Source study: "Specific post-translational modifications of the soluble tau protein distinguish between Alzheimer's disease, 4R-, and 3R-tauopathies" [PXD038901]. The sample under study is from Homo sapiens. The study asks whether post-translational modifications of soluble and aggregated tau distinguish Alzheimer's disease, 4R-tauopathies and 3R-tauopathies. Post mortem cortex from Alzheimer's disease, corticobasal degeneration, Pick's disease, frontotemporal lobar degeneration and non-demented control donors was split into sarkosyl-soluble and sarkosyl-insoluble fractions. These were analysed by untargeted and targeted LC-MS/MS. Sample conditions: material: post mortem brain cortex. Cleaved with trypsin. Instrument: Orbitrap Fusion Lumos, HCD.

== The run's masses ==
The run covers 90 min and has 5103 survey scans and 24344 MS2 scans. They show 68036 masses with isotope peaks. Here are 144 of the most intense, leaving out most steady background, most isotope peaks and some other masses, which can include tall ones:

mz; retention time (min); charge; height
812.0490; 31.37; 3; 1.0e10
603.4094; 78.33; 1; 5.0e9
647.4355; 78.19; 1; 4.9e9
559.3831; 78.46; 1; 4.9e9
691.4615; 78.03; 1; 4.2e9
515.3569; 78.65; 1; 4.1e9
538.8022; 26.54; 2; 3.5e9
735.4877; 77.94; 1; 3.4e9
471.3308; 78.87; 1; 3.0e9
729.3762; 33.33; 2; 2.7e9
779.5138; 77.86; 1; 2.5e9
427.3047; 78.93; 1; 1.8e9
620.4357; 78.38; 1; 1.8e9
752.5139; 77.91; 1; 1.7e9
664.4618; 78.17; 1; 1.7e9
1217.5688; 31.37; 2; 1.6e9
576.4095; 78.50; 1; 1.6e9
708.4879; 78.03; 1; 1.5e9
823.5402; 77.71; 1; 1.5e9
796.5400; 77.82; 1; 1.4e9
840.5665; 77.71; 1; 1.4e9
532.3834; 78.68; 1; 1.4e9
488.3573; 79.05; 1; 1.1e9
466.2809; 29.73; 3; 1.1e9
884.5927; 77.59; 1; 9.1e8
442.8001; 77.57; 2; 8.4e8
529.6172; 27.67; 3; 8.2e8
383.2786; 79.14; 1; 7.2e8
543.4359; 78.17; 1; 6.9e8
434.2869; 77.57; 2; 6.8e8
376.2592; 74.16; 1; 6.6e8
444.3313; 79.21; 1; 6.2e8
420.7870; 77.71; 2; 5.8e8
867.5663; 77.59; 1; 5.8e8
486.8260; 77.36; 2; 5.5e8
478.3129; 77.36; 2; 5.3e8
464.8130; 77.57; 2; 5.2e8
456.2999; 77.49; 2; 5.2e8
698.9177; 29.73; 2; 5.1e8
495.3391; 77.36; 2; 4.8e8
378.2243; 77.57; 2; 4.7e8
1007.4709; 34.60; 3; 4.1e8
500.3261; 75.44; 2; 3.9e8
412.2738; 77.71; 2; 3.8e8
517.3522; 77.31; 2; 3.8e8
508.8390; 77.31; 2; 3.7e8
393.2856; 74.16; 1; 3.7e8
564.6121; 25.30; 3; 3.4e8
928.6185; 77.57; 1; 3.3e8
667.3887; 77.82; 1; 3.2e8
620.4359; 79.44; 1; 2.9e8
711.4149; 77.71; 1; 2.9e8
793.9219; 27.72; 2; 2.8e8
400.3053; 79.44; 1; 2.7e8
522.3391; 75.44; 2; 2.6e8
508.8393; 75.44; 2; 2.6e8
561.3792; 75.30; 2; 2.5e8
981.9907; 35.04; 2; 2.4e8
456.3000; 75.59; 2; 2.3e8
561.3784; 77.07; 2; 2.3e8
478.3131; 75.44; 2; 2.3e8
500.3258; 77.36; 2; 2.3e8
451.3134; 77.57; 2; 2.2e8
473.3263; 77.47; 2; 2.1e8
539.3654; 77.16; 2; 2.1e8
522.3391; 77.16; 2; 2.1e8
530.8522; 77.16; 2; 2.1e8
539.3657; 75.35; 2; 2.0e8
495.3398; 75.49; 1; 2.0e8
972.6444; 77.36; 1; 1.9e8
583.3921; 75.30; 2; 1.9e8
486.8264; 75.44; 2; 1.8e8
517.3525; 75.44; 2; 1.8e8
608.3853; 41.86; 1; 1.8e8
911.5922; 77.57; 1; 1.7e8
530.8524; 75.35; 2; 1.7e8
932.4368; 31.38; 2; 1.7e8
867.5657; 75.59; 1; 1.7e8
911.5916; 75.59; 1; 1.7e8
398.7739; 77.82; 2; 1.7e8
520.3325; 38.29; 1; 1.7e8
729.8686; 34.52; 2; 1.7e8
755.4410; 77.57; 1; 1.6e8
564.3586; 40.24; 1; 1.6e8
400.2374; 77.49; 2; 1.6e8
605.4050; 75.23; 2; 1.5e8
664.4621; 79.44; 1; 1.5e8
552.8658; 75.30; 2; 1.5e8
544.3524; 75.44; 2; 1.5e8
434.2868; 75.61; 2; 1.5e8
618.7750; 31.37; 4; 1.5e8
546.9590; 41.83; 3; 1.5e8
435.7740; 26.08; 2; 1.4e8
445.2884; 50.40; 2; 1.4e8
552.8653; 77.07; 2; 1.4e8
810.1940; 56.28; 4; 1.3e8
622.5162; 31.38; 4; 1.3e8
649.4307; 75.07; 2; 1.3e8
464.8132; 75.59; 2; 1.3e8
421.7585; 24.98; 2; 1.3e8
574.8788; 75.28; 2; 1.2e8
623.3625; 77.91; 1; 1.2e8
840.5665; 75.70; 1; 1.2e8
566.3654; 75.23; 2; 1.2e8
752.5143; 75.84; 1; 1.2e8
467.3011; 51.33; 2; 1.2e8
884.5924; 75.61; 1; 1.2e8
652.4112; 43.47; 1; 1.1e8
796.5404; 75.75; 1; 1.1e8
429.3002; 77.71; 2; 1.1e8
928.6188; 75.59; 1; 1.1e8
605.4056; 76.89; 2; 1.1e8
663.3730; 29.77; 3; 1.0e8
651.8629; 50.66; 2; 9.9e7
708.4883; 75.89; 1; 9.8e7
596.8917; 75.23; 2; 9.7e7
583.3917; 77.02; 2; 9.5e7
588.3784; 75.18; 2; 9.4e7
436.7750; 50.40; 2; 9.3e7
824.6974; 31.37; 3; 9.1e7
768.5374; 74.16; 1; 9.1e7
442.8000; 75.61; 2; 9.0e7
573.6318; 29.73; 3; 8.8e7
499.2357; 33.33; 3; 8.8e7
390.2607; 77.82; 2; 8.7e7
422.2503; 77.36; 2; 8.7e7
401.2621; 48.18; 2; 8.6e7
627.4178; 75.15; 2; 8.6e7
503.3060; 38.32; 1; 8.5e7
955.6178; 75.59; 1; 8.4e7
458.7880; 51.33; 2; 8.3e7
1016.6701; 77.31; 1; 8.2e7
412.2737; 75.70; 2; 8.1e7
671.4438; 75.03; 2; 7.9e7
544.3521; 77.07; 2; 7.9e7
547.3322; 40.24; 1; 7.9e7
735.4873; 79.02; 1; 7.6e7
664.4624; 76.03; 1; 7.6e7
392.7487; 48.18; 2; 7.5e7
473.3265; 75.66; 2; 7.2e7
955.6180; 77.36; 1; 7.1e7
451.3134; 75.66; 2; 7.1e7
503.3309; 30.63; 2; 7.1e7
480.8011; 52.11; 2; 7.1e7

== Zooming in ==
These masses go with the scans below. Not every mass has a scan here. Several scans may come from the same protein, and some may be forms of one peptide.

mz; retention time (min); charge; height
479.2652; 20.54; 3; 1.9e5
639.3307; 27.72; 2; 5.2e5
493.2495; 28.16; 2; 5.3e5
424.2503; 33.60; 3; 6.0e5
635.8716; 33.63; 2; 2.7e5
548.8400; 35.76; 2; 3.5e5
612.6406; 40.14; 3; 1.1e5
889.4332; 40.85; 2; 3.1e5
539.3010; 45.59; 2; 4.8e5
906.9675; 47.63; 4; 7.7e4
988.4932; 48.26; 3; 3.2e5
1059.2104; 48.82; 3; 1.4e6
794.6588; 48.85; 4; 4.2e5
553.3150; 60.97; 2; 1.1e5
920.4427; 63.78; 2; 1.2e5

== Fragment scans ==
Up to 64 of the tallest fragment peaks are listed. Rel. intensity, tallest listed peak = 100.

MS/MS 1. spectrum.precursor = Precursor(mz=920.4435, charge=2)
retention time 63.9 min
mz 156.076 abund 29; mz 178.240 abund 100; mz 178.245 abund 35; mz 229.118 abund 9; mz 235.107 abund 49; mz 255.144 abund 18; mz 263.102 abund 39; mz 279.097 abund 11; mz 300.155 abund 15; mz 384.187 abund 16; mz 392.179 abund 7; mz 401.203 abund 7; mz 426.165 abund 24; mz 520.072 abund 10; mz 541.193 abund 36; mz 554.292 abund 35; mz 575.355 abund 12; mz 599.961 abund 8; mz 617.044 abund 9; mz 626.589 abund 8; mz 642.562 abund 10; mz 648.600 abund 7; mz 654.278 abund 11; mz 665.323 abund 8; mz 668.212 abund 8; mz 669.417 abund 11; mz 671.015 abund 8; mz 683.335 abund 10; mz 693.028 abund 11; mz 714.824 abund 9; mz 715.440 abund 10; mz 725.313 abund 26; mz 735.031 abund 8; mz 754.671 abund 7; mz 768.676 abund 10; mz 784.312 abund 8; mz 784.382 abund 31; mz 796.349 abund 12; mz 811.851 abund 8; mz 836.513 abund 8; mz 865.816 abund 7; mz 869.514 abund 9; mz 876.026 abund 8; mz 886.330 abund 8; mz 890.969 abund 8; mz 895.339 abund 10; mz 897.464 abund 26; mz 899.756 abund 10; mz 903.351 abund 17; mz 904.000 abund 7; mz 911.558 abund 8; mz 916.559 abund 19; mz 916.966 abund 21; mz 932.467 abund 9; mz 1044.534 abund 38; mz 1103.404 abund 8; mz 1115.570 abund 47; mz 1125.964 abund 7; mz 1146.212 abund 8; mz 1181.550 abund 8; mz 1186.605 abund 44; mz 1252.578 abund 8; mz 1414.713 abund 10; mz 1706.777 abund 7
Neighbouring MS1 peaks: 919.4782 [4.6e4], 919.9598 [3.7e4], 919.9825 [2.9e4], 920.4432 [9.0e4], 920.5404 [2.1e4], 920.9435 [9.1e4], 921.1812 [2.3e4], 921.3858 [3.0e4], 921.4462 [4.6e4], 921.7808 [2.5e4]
Identified fragments: 156.076 = y1, 229.118 = internal-DL, 235.107 = a2, 255.144 = y2, 263.102 = b2, 279.097 = internal-YD, 300.155 = internal-DLA, 384.187 = y3, 392.179 = internal-YDL, 401.203 = internal-ITEG, 426.165 = b3, 541.193 = b4, 554.292 = y5, 654.278 = b5, 665.323 = y6-18, 683.335 = y6, 725.313 = b6, 784.382 = y7, 796.349 = b7, 897.464 = y8, 1044.534 = y9, 1115.570 = y10, 1186.605 = y11, 1414.713 = y13
Candidate: DFYDLAAFITEGLEVH - near certain
Source protein: Lon protease homolog, mitochondrial (LONP1, P36776)

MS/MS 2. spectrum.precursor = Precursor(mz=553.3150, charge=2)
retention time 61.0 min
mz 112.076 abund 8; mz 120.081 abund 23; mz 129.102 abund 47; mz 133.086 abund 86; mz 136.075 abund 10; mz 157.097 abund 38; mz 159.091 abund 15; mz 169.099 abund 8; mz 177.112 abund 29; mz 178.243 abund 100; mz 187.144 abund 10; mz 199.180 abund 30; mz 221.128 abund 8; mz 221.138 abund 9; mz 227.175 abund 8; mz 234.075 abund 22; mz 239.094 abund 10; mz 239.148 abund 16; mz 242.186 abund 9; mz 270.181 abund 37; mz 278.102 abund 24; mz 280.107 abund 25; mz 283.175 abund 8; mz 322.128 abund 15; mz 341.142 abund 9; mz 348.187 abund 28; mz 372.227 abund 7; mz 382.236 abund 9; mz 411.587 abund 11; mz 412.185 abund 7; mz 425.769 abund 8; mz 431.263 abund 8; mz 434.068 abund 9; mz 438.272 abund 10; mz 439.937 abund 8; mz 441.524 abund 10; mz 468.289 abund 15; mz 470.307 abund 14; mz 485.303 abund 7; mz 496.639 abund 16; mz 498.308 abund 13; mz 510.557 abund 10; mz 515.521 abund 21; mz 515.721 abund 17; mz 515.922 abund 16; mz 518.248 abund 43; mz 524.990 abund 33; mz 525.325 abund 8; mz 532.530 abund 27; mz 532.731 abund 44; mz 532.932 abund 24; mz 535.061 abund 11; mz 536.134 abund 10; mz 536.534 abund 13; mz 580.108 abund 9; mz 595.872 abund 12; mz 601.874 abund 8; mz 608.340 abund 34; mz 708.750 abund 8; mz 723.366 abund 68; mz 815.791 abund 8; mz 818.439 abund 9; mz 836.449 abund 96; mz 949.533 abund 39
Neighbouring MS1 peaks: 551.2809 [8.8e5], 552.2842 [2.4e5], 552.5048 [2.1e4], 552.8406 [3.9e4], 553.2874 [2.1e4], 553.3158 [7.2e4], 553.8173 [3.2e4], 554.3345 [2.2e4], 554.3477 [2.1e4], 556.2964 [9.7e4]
Identified fragments: 120.081 = immonium F, 129.102 = a1, 157.097 = b1, 242.186 = a2, 270.181 = b2, 348.187 = y3, 608.340 = y5, 723.366 = y6, 818.439 = y7-18, 836.449 = y7, 949.533 = y8
Candidate: [Carbamyl]-LILDFLNSK - very likely
Source protein: WD repeat-containing protein 47 (WDR47, O94967)

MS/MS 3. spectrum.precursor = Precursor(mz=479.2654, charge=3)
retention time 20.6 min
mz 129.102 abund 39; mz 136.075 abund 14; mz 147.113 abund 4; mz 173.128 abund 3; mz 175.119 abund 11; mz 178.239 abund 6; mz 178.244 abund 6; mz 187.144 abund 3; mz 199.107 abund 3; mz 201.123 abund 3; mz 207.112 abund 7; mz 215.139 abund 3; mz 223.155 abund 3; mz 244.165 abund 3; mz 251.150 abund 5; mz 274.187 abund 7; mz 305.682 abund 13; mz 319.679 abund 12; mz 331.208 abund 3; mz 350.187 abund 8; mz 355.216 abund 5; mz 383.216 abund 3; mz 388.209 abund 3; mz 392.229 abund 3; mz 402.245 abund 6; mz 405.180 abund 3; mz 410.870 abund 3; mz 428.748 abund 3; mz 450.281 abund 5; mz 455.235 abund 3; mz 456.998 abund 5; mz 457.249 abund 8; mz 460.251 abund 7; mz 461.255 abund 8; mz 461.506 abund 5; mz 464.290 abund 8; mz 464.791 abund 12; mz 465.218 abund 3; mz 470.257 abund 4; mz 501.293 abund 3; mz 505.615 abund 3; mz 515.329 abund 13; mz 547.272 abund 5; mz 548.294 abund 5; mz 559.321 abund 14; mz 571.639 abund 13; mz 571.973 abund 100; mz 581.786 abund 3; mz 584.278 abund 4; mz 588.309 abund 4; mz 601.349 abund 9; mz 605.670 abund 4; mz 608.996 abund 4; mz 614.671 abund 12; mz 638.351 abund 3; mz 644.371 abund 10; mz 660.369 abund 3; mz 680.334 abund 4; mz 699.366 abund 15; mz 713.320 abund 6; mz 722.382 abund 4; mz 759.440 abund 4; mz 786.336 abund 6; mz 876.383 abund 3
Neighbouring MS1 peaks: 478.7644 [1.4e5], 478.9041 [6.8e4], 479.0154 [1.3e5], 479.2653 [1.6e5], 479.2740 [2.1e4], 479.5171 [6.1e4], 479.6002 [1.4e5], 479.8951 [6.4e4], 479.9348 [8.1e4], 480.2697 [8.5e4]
Identified fragments: 129.102 = y1-18, 147.113 = y1, 223.155 = a2, 244.165 = y2, 251.150 = b2, 319.679 = b5^2+, 350.187 = y7^2+, 388.209 = b3, 501.293 = b4, 638.351 = b5, 699.366 = y7
Candidate: HIHLHVPEGATPK - likely
Source protein: Lon protease homolog, mitochondrial (LONP1, P36776), if the peptide is right

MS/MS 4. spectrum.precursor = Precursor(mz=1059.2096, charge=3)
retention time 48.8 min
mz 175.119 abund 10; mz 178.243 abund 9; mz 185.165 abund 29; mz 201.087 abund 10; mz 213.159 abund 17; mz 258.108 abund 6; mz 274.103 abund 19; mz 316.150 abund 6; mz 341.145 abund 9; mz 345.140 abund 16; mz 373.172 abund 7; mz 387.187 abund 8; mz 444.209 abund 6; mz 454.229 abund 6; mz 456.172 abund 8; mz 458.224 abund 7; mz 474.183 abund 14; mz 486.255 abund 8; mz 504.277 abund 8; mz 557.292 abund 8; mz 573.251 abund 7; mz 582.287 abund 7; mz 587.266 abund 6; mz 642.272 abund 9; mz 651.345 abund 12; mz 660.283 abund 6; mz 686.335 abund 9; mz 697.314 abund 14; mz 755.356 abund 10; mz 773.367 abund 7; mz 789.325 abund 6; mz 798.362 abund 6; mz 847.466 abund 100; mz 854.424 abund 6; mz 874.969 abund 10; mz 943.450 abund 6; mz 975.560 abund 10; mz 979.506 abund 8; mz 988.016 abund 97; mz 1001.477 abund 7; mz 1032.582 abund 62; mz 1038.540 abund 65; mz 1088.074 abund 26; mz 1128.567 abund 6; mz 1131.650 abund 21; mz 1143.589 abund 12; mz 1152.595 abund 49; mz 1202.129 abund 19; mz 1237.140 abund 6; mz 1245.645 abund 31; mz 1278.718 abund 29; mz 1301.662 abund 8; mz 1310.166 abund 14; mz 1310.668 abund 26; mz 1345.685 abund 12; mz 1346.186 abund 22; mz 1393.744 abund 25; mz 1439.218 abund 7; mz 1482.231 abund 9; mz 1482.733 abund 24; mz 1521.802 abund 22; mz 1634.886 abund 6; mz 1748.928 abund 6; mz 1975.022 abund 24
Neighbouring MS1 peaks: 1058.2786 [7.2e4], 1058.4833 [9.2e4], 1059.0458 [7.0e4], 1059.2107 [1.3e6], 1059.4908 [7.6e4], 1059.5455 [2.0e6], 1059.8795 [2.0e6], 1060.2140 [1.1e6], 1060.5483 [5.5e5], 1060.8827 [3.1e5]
Identified fragments: 175.119 = y1, 185.165 = a2, 201.087 = internal-EA, 213.159 = b2, 258.108 = internal-GEA, 274.103 = internal-SGE, 316.150 = internal-ESV, 341.145 = internal-PEN, 345.140 = internal-SGEA, 373.172 = internal-VSGE, 387.187 = internal-AESV, 454.229 = internal-PENL, 486.255 = b5, 504.277 = y4, 557.292 = b6, 582.287 = internal-PENLQ, 651.345 = y5, 686.335 = b7, 697.314 = internal-PENLQD, 755.356 = b8-18, 773.367 = b8, 847.466 = y7, 854.424 = b9-18, 874.969 = y15^2+, 975.560 = y8, 979.506 = y17-17^2+, 988.016 = y17^2+, 1001.477 = b10, 1032.582 = y9, 1038.540 = y18^2+, 1088.074 = y19^2+, 1131.650 = y10, 1143.589 = y20-18^2+, 1152.595 = y20^2+, 1202.129 = y21^2+, 1237.140 = y22-17^2+, 1245.645 = y22^2+, 1278.718 = y11, 1301.662 = y23-17^2+, 1310.166 = y23^2+, 1310.668 = y23^2+ 13C, 1345.685 = y24^2+, 1346.186 = y24^2+ 13C, 1393.744 = y12, 1482.231 = y27^2+, 1482.733 = y27^2+ 13C, 1521.802 = y13, 1634.886 = y14, 1748.928 = y15, 1975.022 = y17
Candidate: IVSGEAESVEVTPENLQDFVGKPVFTVER - near certain
Source protein: Lon protease homolog, mitochondrial (LONP1, P36776)

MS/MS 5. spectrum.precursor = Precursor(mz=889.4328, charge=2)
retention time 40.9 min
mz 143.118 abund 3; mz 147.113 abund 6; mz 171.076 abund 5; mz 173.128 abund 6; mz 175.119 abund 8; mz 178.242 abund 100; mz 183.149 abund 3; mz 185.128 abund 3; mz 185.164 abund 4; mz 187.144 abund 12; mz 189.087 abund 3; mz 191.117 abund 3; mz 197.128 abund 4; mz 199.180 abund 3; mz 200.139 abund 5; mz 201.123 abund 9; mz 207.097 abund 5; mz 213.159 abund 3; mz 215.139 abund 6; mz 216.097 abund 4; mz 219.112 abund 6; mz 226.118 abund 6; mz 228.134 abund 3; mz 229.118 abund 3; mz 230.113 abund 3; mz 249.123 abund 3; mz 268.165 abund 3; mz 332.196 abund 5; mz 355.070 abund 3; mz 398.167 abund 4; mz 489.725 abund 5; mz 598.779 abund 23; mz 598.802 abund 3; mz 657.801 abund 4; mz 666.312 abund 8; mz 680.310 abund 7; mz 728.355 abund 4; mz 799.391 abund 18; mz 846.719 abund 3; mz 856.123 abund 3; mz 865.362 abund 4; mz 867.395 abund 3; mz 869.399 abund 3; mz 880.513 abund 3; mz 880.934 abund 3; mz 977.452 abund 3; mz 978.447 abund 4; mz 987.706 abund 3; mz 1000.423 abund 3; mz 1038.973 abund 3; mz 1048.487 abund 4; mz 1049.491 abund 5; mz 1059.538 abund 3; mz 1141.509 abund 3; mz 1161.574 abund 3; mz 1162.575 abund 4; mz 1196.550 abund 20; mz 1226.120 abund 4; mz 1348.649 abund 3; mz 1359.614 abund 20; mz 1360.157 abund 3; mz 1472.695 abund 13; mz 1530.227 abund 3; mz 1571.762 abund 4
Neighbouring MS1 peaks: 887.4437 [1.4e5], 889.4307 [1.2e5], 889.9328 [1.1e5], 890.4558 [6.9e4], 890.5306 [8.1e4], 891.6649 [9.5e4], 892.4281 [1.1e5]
Identified fragments: 189.087 = y2-18, 191.117 = a2, 207.097 = y2, 219.112 = b2, 332.196 = b3, 398.167 = internal-PAND, 598.779 = b11^2+, 680.310 = b12^2+, 728.355 = b6, 799.391 = b7, 1196.550 = b11, 1359.614 = b12, 1472.695 = b13, 1571.762 = b14
Candidate: AFLMQHAPANDYLVTS - near certain
Source protein: Lon protease homolog, mitochondrial (LONP1, P36776)

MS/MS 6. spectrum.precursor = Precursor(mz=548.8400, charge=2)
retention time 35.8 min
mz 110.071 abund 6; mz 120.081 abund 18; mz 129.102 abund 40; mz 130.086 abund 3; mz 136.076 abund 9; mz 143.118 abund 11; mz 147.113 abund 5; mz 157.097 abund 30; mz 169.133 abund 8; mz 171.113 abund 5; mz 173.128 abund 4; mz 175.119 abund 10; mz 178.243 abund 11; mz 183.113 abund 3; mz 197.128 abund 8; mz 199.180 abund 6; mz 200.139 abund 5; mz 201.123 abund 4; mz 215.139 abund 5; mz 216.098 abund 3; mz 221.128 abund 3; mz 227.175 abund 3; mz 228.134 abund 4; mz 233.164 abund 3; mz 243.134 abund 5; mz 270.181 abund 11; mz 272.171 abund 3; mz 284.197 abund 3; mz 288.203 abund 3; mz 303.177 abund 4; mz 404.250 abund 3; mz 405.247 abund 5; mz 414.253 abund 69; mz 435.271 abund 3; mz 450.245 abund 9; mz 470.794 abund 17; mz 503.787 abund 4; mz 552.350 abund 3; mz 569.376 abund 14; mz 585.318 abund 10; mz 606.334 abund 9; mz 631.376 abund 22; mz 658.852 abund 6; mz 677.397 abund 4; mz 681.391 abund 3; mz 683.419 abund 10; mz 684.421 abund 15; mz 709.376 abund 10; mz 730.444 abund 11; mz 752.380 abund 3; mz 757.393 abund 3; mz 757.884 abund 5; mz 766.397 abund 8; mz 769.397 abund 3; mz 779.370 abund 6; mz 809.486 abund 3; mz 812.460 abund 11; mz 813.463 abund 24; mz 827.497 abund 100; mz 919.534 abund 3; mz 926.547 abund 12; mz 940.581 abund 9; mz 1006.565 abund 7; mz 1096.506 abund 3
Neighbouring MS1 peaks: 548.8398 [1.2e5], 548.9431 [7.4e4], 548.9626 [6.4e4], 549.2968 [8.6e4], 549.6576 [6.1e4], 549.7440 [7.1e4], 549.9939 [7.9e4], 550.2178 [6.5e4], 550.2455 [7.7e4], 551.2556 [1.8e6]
Identified fragments: 129.102 = a1, 130.086 = y1-17, 143.118 = internal-GI-28, 147.113 = y1, 157.097 = b1, 169.133 = internal-PV-28, 171.113 = internal-GI, 197.128 = internal-PV, 228.134 = internal-GGI, 270.181 = b2, 404.250 = y3, 405.247 = y8-18^2+, 414.253 = y8^2+, 470.794 = y9^2+, 552.350 = internal-PVGGIK, 631.376 = y6, 730.444 = y7, 809.486 = y8-18, 827.497 = y8, 940.581 = y9
Candidate: [Carbamyl]-ILPVGGIKEK - very likely
Source protein: Lon protease homolog, mitochondrial (LONP1, P36776)

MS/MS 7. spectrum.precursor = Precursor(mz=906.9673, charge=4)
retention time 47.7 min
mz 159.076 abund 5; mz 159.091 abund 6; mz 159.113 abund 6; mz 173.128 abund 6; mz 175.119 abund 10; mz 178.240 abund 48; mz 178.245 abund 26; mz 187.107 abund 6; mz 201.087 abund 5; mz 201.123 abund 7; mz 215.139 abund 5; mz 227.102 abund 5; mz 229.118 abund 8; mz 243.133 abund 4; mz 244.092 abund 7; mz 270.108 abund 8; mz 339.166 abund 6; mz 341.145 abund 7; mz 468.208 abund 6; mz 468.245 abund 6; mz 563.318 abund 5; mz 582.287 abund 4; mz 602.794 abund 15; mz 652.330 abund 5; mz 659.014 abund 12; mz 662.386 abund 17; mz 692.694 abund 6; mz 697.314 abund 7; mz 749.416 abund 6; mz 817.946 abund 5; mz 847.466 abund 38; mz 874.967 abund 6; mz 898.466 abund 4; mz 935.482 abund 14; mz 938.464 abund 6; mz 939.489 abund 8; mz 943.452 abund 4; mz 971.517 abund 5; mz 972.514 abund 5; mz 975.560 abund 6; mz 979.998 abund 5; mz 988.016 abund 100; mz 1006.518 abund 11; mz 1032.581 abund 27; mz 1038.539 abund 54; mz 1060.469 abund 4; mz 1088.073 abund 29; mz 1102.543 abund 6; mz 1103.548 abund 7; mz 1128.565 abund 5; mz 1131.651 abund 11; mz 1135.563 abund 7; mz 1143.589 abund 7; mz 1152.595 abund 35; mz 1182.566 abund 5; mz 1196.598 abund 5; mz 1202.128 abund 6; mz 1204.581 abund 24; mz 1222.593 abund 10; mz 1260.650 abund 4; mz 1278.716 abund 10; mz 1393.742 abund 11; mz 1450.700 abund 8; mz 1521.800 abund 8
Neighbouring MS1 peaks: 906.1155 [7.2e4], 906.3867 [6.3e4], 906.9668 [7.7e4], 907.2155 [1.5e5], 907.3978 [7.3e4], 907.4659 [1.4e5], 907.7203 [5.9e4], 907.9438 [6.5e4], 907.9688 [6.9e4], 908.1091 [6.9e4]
Relative to scan 4, this peptide measures about 449.23 Da heavier. Recurring here: that scan's y12, y13, y15^2+, y17^2+, y18^2+, y19^2+, y20^2+ and y21^2+. Moved by the same mass: that scan's b2 to 662.386 (b6 here), b5 to 935.482 (b9 here), b6 to 1006.518 (b10 here), b7 to 1135.563 (b11 here), b8 to 1222.593 (b12 here).
Identified fragments: 159.076 = b2, 159.113 = internal-VS-28, 173.128 = internal-VT-28, 175.119 = y1, 187.107 = internal-VS, 201.087 = internal-EA, 201.123 = internal-VT, 227.102 = internal-PE, 229.118 = internal-VE, 244.092 = internal-EN, 341.145 = internal-PEN, 468.245 = b9^2+, 563.318 = b5, 582.287 = internal-PENLQ, 602.794 = b12-18^2+, 652.330 = b13-18^2+, 659.014 = y17^3+, 662.386 = b6, 692.694 = y18^3+, 697.314 = internal-PENLQD, 749.416 = b7, 817.946 = y14^2+, 847.466 = y7, 874.967 = y15^2+, 935.482 = b9, 939.489 = y16^2+, 975.560 = y8, 988.016 = y17^2+, 1006.518 = b10, 1032.581 = y9, 1038.539 = y18^2+, 1088.073 = y19^2+, 1131.651 = y10, 1135.563 = b11, 1143.589 = y20-18^2+, 1152.595 = y20^2+, 1202.128 = y21^2+, 1204.581 = b12-18, 1222.593 = b12, 1278.716 = y11, 1393.742 = y12, 1450.700 = b14, 1521.800 = y13
Candidate: SAYKIVSGEAESVEVTPENLQDFVGKPVFTVER - near certain
Source protein: Lon protease homolog, mitochondrial (LONP1, P36776)

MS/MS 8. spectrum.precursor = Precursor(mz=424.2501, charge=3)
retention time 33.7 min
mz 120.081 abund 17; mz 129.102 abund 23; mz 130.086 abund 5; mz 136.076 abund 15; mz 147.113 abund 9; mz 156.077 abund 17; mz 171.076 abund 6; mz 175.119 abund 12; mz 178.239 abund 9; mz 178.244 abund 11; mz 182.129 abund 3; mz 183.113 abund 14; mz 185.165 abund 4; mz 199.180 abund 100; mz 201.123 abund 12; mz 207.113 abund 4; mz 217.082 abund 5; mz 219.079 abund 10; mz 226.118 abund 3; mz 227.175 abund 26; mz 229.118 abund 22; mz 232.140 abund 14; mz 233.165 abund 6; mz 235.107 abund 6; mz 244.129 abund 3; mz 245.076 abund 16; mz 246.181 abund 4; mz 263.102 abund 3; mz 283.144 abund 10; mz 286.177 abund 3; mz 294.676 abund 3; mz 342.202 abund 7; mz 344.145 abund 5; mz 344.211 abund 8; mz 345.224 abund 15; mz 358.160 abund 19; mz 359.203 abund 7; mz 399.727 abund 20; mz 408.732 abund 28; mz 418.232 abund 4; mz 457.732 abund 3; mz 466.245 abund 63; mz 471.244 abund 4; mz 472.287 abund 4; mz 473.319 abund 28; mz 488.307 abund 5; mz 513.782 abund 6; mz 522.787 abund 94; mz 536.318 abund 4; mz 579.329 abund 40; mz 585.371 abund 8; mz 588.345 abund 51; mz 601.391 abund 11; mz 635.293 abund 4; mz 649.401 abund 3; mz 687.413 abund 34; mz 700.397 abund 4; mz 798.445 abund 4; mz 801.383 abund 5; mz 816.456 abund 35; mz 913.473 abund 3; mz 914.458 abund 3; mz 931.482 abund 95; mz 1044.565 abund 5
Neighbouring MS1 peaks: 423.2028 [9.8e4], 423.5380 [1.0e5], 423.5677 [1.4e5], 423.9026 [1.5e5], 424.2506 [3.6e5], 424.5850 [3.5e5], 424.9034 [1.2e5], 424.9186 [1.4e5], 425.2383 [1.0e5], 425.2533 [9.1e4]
Identified fragments: 175.119 = y1, 199.180 = a2, 201.123 = internal-ID-28, 217.082 = internal-DE-28, 227.175 = b2, 229.118 = internal-ID, 232.140 = y2, 244.129 = internal-DK, 245.076 = internal-DE, 294.676 = y5^2+, 342.202 = internal-LID, 344.145 = internal-DEV, 344.211 = y6^2+, 345.224 = y3, 358.160 = internal-IDE, 399.727 = y7-18^2+, 408.732 = y7^2+, 457.732 = y8-17^2+, 466.245 = y8^2+, 471.244 = internal-LIDE, 473.319 = y4, 513.782 = y9-18^2+, 522.787 = y9^2+, 579.329 = y10^2+, 588.345 = y5, 687.413 = y6, 798.445 = y7-18, 816.456 = y7, 913.473 = y8-18, 914.458 = y8-17, 931.482 = y8, 1044.565 = y9
Candidate: ILIDEVDKIGR - near certain
Source protein: Lon protease homolog, mitochondrial (LONP1, P36776)

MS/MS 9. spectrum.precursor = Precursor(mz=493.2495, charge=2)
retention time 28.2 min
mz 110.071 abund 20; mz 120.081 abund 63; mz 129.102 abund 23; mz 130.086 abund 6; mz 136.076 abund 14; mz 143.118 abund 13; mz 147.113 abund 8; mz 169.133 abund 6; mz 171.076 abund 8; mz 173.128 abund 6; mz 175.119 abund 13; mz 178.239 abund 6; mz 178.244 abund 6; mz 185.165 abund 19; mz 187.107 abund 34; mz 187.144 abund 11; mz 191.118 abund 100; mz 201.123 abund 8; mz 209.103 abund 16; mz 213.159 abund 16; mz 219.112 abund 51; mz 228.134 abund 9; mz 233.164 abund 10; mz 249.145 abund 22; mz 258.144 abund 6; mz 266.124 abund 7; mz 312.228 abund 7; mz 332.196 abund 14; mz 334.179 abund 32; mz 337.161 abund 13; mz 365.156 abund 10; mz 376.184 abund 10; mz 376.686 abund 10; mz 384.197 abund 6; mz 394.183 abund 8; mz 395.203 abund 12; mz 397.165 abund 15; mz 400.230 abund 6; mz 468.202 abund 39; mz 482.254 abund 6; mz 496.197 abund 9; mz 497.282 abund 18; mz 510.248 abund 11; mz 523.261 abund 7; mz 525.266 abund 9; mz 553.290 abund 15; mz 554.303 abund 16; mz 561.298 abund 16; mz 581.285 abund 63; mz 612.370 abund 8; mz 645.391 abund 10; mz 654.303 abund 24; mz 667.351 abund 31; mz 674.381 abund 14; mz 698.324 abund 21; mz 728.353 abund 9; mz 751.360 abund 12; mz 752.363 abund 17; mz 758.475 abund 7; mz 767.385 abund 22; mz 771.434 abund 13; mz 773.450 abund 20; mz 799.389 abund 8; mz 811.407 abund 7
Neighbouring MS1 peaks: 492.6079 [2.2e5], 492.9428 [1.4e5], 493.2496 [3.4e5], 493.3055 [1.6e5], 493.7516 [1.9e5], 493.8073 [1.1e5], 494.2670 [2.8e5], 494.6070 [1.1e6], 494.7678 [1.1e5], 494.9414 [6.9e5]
Compared with scan 5, this peptide measures about 792.37 Da lighter. Recurring here: that scan's b2, b3, b6 and b7.
Identified fragments: 110.071 = immonium H, 120.081 = immonium F, 187.107 = y2, 191.118 = a2, 219.112 = b2, 258.144 = y3, 332.196 = b3, 337.161 = internal-QHA, 384.197 = y7^2+, 395.203 = y4, 397.165 = internal-MQH, 468.202 = internal-MQHA, 510.248 = internal-LMQH, 523.261 = y5, 654.303 = y6, 728.353 = b6, 767.385 = y7, 799.389 = b7
Candidate: AFLMQHAPA - near certain
Source protein: Lon protease homolog, mitochondrial (LONP1, P36776)

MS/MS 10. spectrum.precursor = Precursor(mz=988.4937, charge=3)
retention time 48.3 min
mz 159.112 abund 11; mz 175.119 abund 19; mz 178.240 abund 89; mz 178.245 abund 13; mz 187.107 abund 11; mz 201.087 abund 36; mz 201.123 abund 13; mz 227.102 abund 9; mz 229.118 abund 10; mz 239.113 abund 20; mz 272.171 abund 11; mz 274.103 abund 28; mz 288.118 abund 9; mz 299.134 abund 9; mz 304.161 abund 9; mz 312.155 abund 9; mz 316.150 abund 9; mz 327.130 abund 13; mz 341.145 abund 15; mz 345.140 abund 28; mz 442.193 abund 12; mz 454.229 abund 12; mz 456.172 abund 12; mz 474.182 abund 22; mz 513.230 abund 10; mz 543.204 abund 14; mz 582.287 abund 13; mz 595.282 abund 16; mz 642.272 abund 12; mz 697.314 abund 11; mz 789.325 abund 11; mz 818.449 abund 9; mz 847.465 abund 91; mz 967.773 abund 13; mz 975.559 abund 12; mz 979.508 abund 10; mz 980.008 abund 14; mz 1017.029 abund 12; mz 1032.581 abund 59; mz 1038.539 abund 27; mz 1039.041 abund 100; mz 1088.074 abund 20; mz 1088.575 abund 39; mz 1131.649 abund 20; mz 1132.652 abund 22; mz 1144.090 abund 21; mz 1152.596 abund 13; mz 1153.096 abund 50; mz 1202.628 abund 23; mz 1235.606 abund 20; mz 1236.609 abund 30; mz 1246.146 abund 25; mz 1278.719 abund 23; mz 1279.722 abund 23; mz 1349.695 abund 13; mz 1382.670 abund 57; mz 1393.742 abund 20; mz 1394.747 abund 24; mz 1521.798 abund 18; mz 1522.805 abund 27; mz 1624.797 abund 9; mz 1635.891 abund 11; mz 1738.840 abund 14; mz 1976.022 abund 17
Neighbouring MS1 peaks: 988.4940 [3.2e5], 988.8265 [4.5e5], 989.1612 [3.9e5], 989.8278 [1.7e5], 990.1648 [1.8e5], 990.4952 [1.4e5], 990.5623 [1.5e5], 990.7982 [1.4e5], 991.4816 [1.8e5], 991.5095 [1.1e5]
Compared with scan 4, the neutral mass is about 212.15 Da lighter. The peaks in common include that scan's y9, y10, y11, y12, y13, y18^2+, y19^2+ and y20^2+. Shifted by that mass: scan 4's b5 to 274.103 (b3 here), b6 to 345.140 (b4 here), b7 to 474.182 (b5 here), b10 to 789.325 (b8 here).
Identified fragments: 175.119 = y1, 274.103 = b3, 288.118 = internal-AES, 304.161 = y2, 316.150 = internal-ESV, 327.130 = b4-18, 341.145 = internal-PEN, 345.140 = b4, 442.193 = internal-TPEN, 454.229 = internal-PENL, 456.172 = b5-18, 474.182 = b5, 543.204 = b6-18, 582.287 = internal-PENLQ, 642.272 = b7-18, 697.314 = internal-PENLQD, 789.325 = b8, 847.465 = y7, 975.559 = y8, 979.508 = y17-17^2+, 980.008 = y17-17^2+ 13C, 1032.581 = y9, 1038.539 = y18^2+, 1088.074 = y19^2+, 1088.575 = y19^2+ 13C, 1131.649 = y10, 1132.652 = y10 13C, 1144.090 = y20-17^2+, 1152.596 = y20^2+, 1278.719 = y11, 1279.722 = y11 13C, 1393.742 = y12, 1394.747 = y12 13C, 1521.798 = y13, 1522.805 = y13 13C
Candidate: SGEAESVEVTPENLQDFVGKPVFTVER - near certain
Source protein: Lon protease homolog, mitochondrial (LONP1, P36776)

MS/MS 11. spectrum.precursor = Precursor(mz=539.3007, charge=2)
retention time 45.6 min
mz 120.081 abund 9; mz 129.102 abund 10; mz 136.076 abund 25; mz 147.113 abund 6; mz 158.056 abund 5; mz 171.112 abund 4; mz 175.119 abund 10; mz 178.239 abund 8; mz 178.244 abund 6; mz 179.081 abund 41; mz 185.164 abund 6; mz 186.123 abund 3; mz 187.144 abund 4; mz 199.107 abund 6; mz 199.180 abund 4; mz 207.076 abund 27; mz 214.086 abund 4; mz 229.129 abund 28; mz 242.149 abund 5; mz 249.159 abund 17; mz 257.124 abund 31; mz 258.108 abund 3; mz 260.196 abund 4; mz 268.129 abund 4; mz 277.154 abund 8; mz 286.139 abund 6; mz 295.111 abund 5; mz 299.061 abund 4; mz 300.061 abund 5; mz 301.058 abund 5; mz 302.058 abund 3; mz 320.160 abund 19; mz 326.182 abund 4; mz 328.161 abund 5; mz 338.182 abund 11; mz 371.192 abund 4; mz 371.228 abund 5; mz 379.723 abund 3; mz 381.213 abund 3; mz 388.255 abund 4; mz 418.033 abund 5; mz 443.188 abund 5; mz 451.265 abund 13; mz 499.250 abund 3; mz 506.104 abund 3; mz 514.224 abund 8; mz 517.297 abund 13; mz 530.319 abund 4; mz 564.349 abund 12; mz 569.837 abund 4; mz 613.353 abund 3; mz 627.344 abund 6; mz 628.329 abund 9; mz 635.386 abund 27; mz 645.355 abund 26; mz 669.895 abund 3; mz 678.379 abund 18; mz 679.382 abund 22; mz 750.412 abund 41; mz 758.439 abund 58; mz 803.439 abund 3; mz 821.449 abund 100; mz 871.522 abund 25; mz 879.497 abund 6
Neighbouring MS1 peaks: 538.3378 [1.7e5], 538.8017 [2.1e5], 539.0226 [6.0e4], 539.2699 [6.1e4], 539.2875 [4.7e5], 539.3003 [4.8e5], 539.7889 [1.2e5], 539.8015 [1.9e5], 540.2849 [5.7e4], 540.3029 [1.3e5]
Identified fragments: 129.102 = y1-18, 136.076 = immonium Y, 147.113 = y1, 179.081 = a1, 207.076 = b1, 260.196 = y2, 320.160 = b2, 371.192 = internal-LQE, 371.228 = y3-17, 379.723 = y6^2+, 388.255 = y3, 499.250 = internal-LQEQ, 517.297 = y4, 627.344 = y5-18, 628.329 = y5-17, 645.355 = y5, 758.439 = y6, 871.522 = y7
Candidate: [Carbamyl]-YLLQEQLK - very likely
Source protein: Lon protease homolog, mitochondrial (LONP1, P36776)

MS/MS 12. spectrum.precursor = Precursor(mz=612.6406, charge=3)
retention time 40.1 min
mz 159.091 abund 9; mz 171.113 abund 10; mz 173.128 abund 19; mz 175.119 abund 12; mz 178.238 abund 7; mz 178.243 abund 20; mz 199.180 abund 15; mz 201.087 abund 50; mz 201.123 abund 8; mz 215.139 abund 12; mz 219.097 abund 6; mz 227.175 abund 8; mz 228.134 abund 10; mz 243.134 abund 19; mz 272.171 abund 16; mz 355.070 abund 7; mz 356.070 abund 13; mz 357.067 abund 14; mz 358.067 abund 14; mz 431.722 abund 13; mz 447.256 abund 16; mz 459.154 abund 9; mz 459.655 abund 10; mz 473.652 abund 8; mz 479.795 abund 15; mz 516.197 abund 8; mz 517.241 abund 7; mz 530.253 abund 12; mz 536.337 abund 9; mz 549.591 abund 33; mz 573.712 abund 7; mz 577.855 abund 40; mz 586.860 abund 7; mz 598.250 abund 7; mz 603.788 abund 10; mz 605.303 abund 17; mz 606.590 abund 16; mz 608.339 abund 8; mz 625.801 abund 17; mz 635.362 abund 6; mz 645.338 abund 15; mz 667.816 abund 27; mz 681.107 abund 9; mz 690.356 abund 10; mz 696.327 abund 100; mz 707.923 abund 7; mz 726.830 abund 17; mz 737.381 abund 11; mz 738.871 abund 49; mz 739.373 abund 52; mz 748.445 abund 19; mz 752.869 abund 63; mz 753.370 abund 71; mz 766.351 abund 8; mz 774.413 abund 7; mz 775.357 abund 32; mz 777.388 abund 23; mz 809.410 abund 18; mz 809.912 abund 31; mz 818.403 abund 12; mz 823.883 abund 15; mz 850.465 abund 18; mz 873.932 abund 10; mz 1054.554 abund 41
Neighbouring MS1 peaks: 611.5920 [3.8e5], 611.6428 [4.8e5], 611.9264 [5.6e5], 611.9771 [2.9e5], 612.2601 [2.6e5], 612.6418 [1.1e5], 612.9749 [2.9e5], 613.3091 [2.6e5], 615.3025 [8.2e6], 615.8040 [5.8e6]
Identified fragments: 201.087 = y2-18, 219.097 = y2, 530.253 = b9^2+, 603.788 = b10^2+, 605.303 = b5, 667.816 = b11^2+, 696.327 = b12^2+, 752.869 = b13^2+, 753.370 = b13^2+ 13C, 775.357 = y14-17^2+, 809.410 = b14^2+, 809.912 = b14^2+ 13C, 873.932 = b15^2+
Candidate: LRGYDYGPHFQGILEA - near certain
Source protein: Fatty acid synthase (FASN, P49327)

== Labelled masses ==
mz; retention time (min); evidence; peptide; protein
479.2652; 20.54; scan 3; HIHLHVPEGATPK (uncertain); LONP1, if the peptide is right
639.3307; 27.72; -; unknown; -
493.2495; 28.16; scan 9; AFLMQHAPA; LONP1
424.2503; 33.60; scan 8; ILIDEVDKIGR; LONP1
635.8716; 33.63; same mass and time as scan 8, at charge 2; ILIDEVDKIGR; LONP1
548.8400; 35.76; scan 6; [Carbamyl]-ILPVGGIKEK; LONP1
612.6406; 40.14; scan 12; LRGYDYGPHFQGILEA; FASN
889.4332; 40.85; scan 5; AFLMQHAPANDYLVTS; LONP1
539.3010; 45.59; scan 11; [Carbamyl]-YLLQEQLK; LONP1
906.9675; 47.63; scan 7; SAYKIVSGEAESVEVTPENLQDFVGKPVFTVER; LONP1
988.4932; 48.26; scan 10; SGEAESVEVTPENLQDFVGKPVFTVER; LONP1
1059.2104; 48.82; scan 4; IVSGEAESVEVTPENLQDFVGKPVFTVER; LONP1
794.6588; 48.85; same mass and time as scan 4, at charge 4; IVSGEAESVEVTPENLQDFVGKPVFTVER; LONP1
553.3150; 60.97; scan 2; [Carbamyl]-LILDFLNSK; WDR47
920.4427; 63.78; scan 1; DFYDLAAFITEGLEVH; LONP1

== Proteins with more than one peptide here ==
- Scans 1, 4, 5, 6, 7, 8, 9, 10 and 11: 9 peptides of Lon protease homolog, mitochondrial (LONP1, P36776). These scans cover residues 394-401, 587-597, 723-755, 823-838, 889-898 and 919-934 of its 959 residues. Scan 3 may belong here too.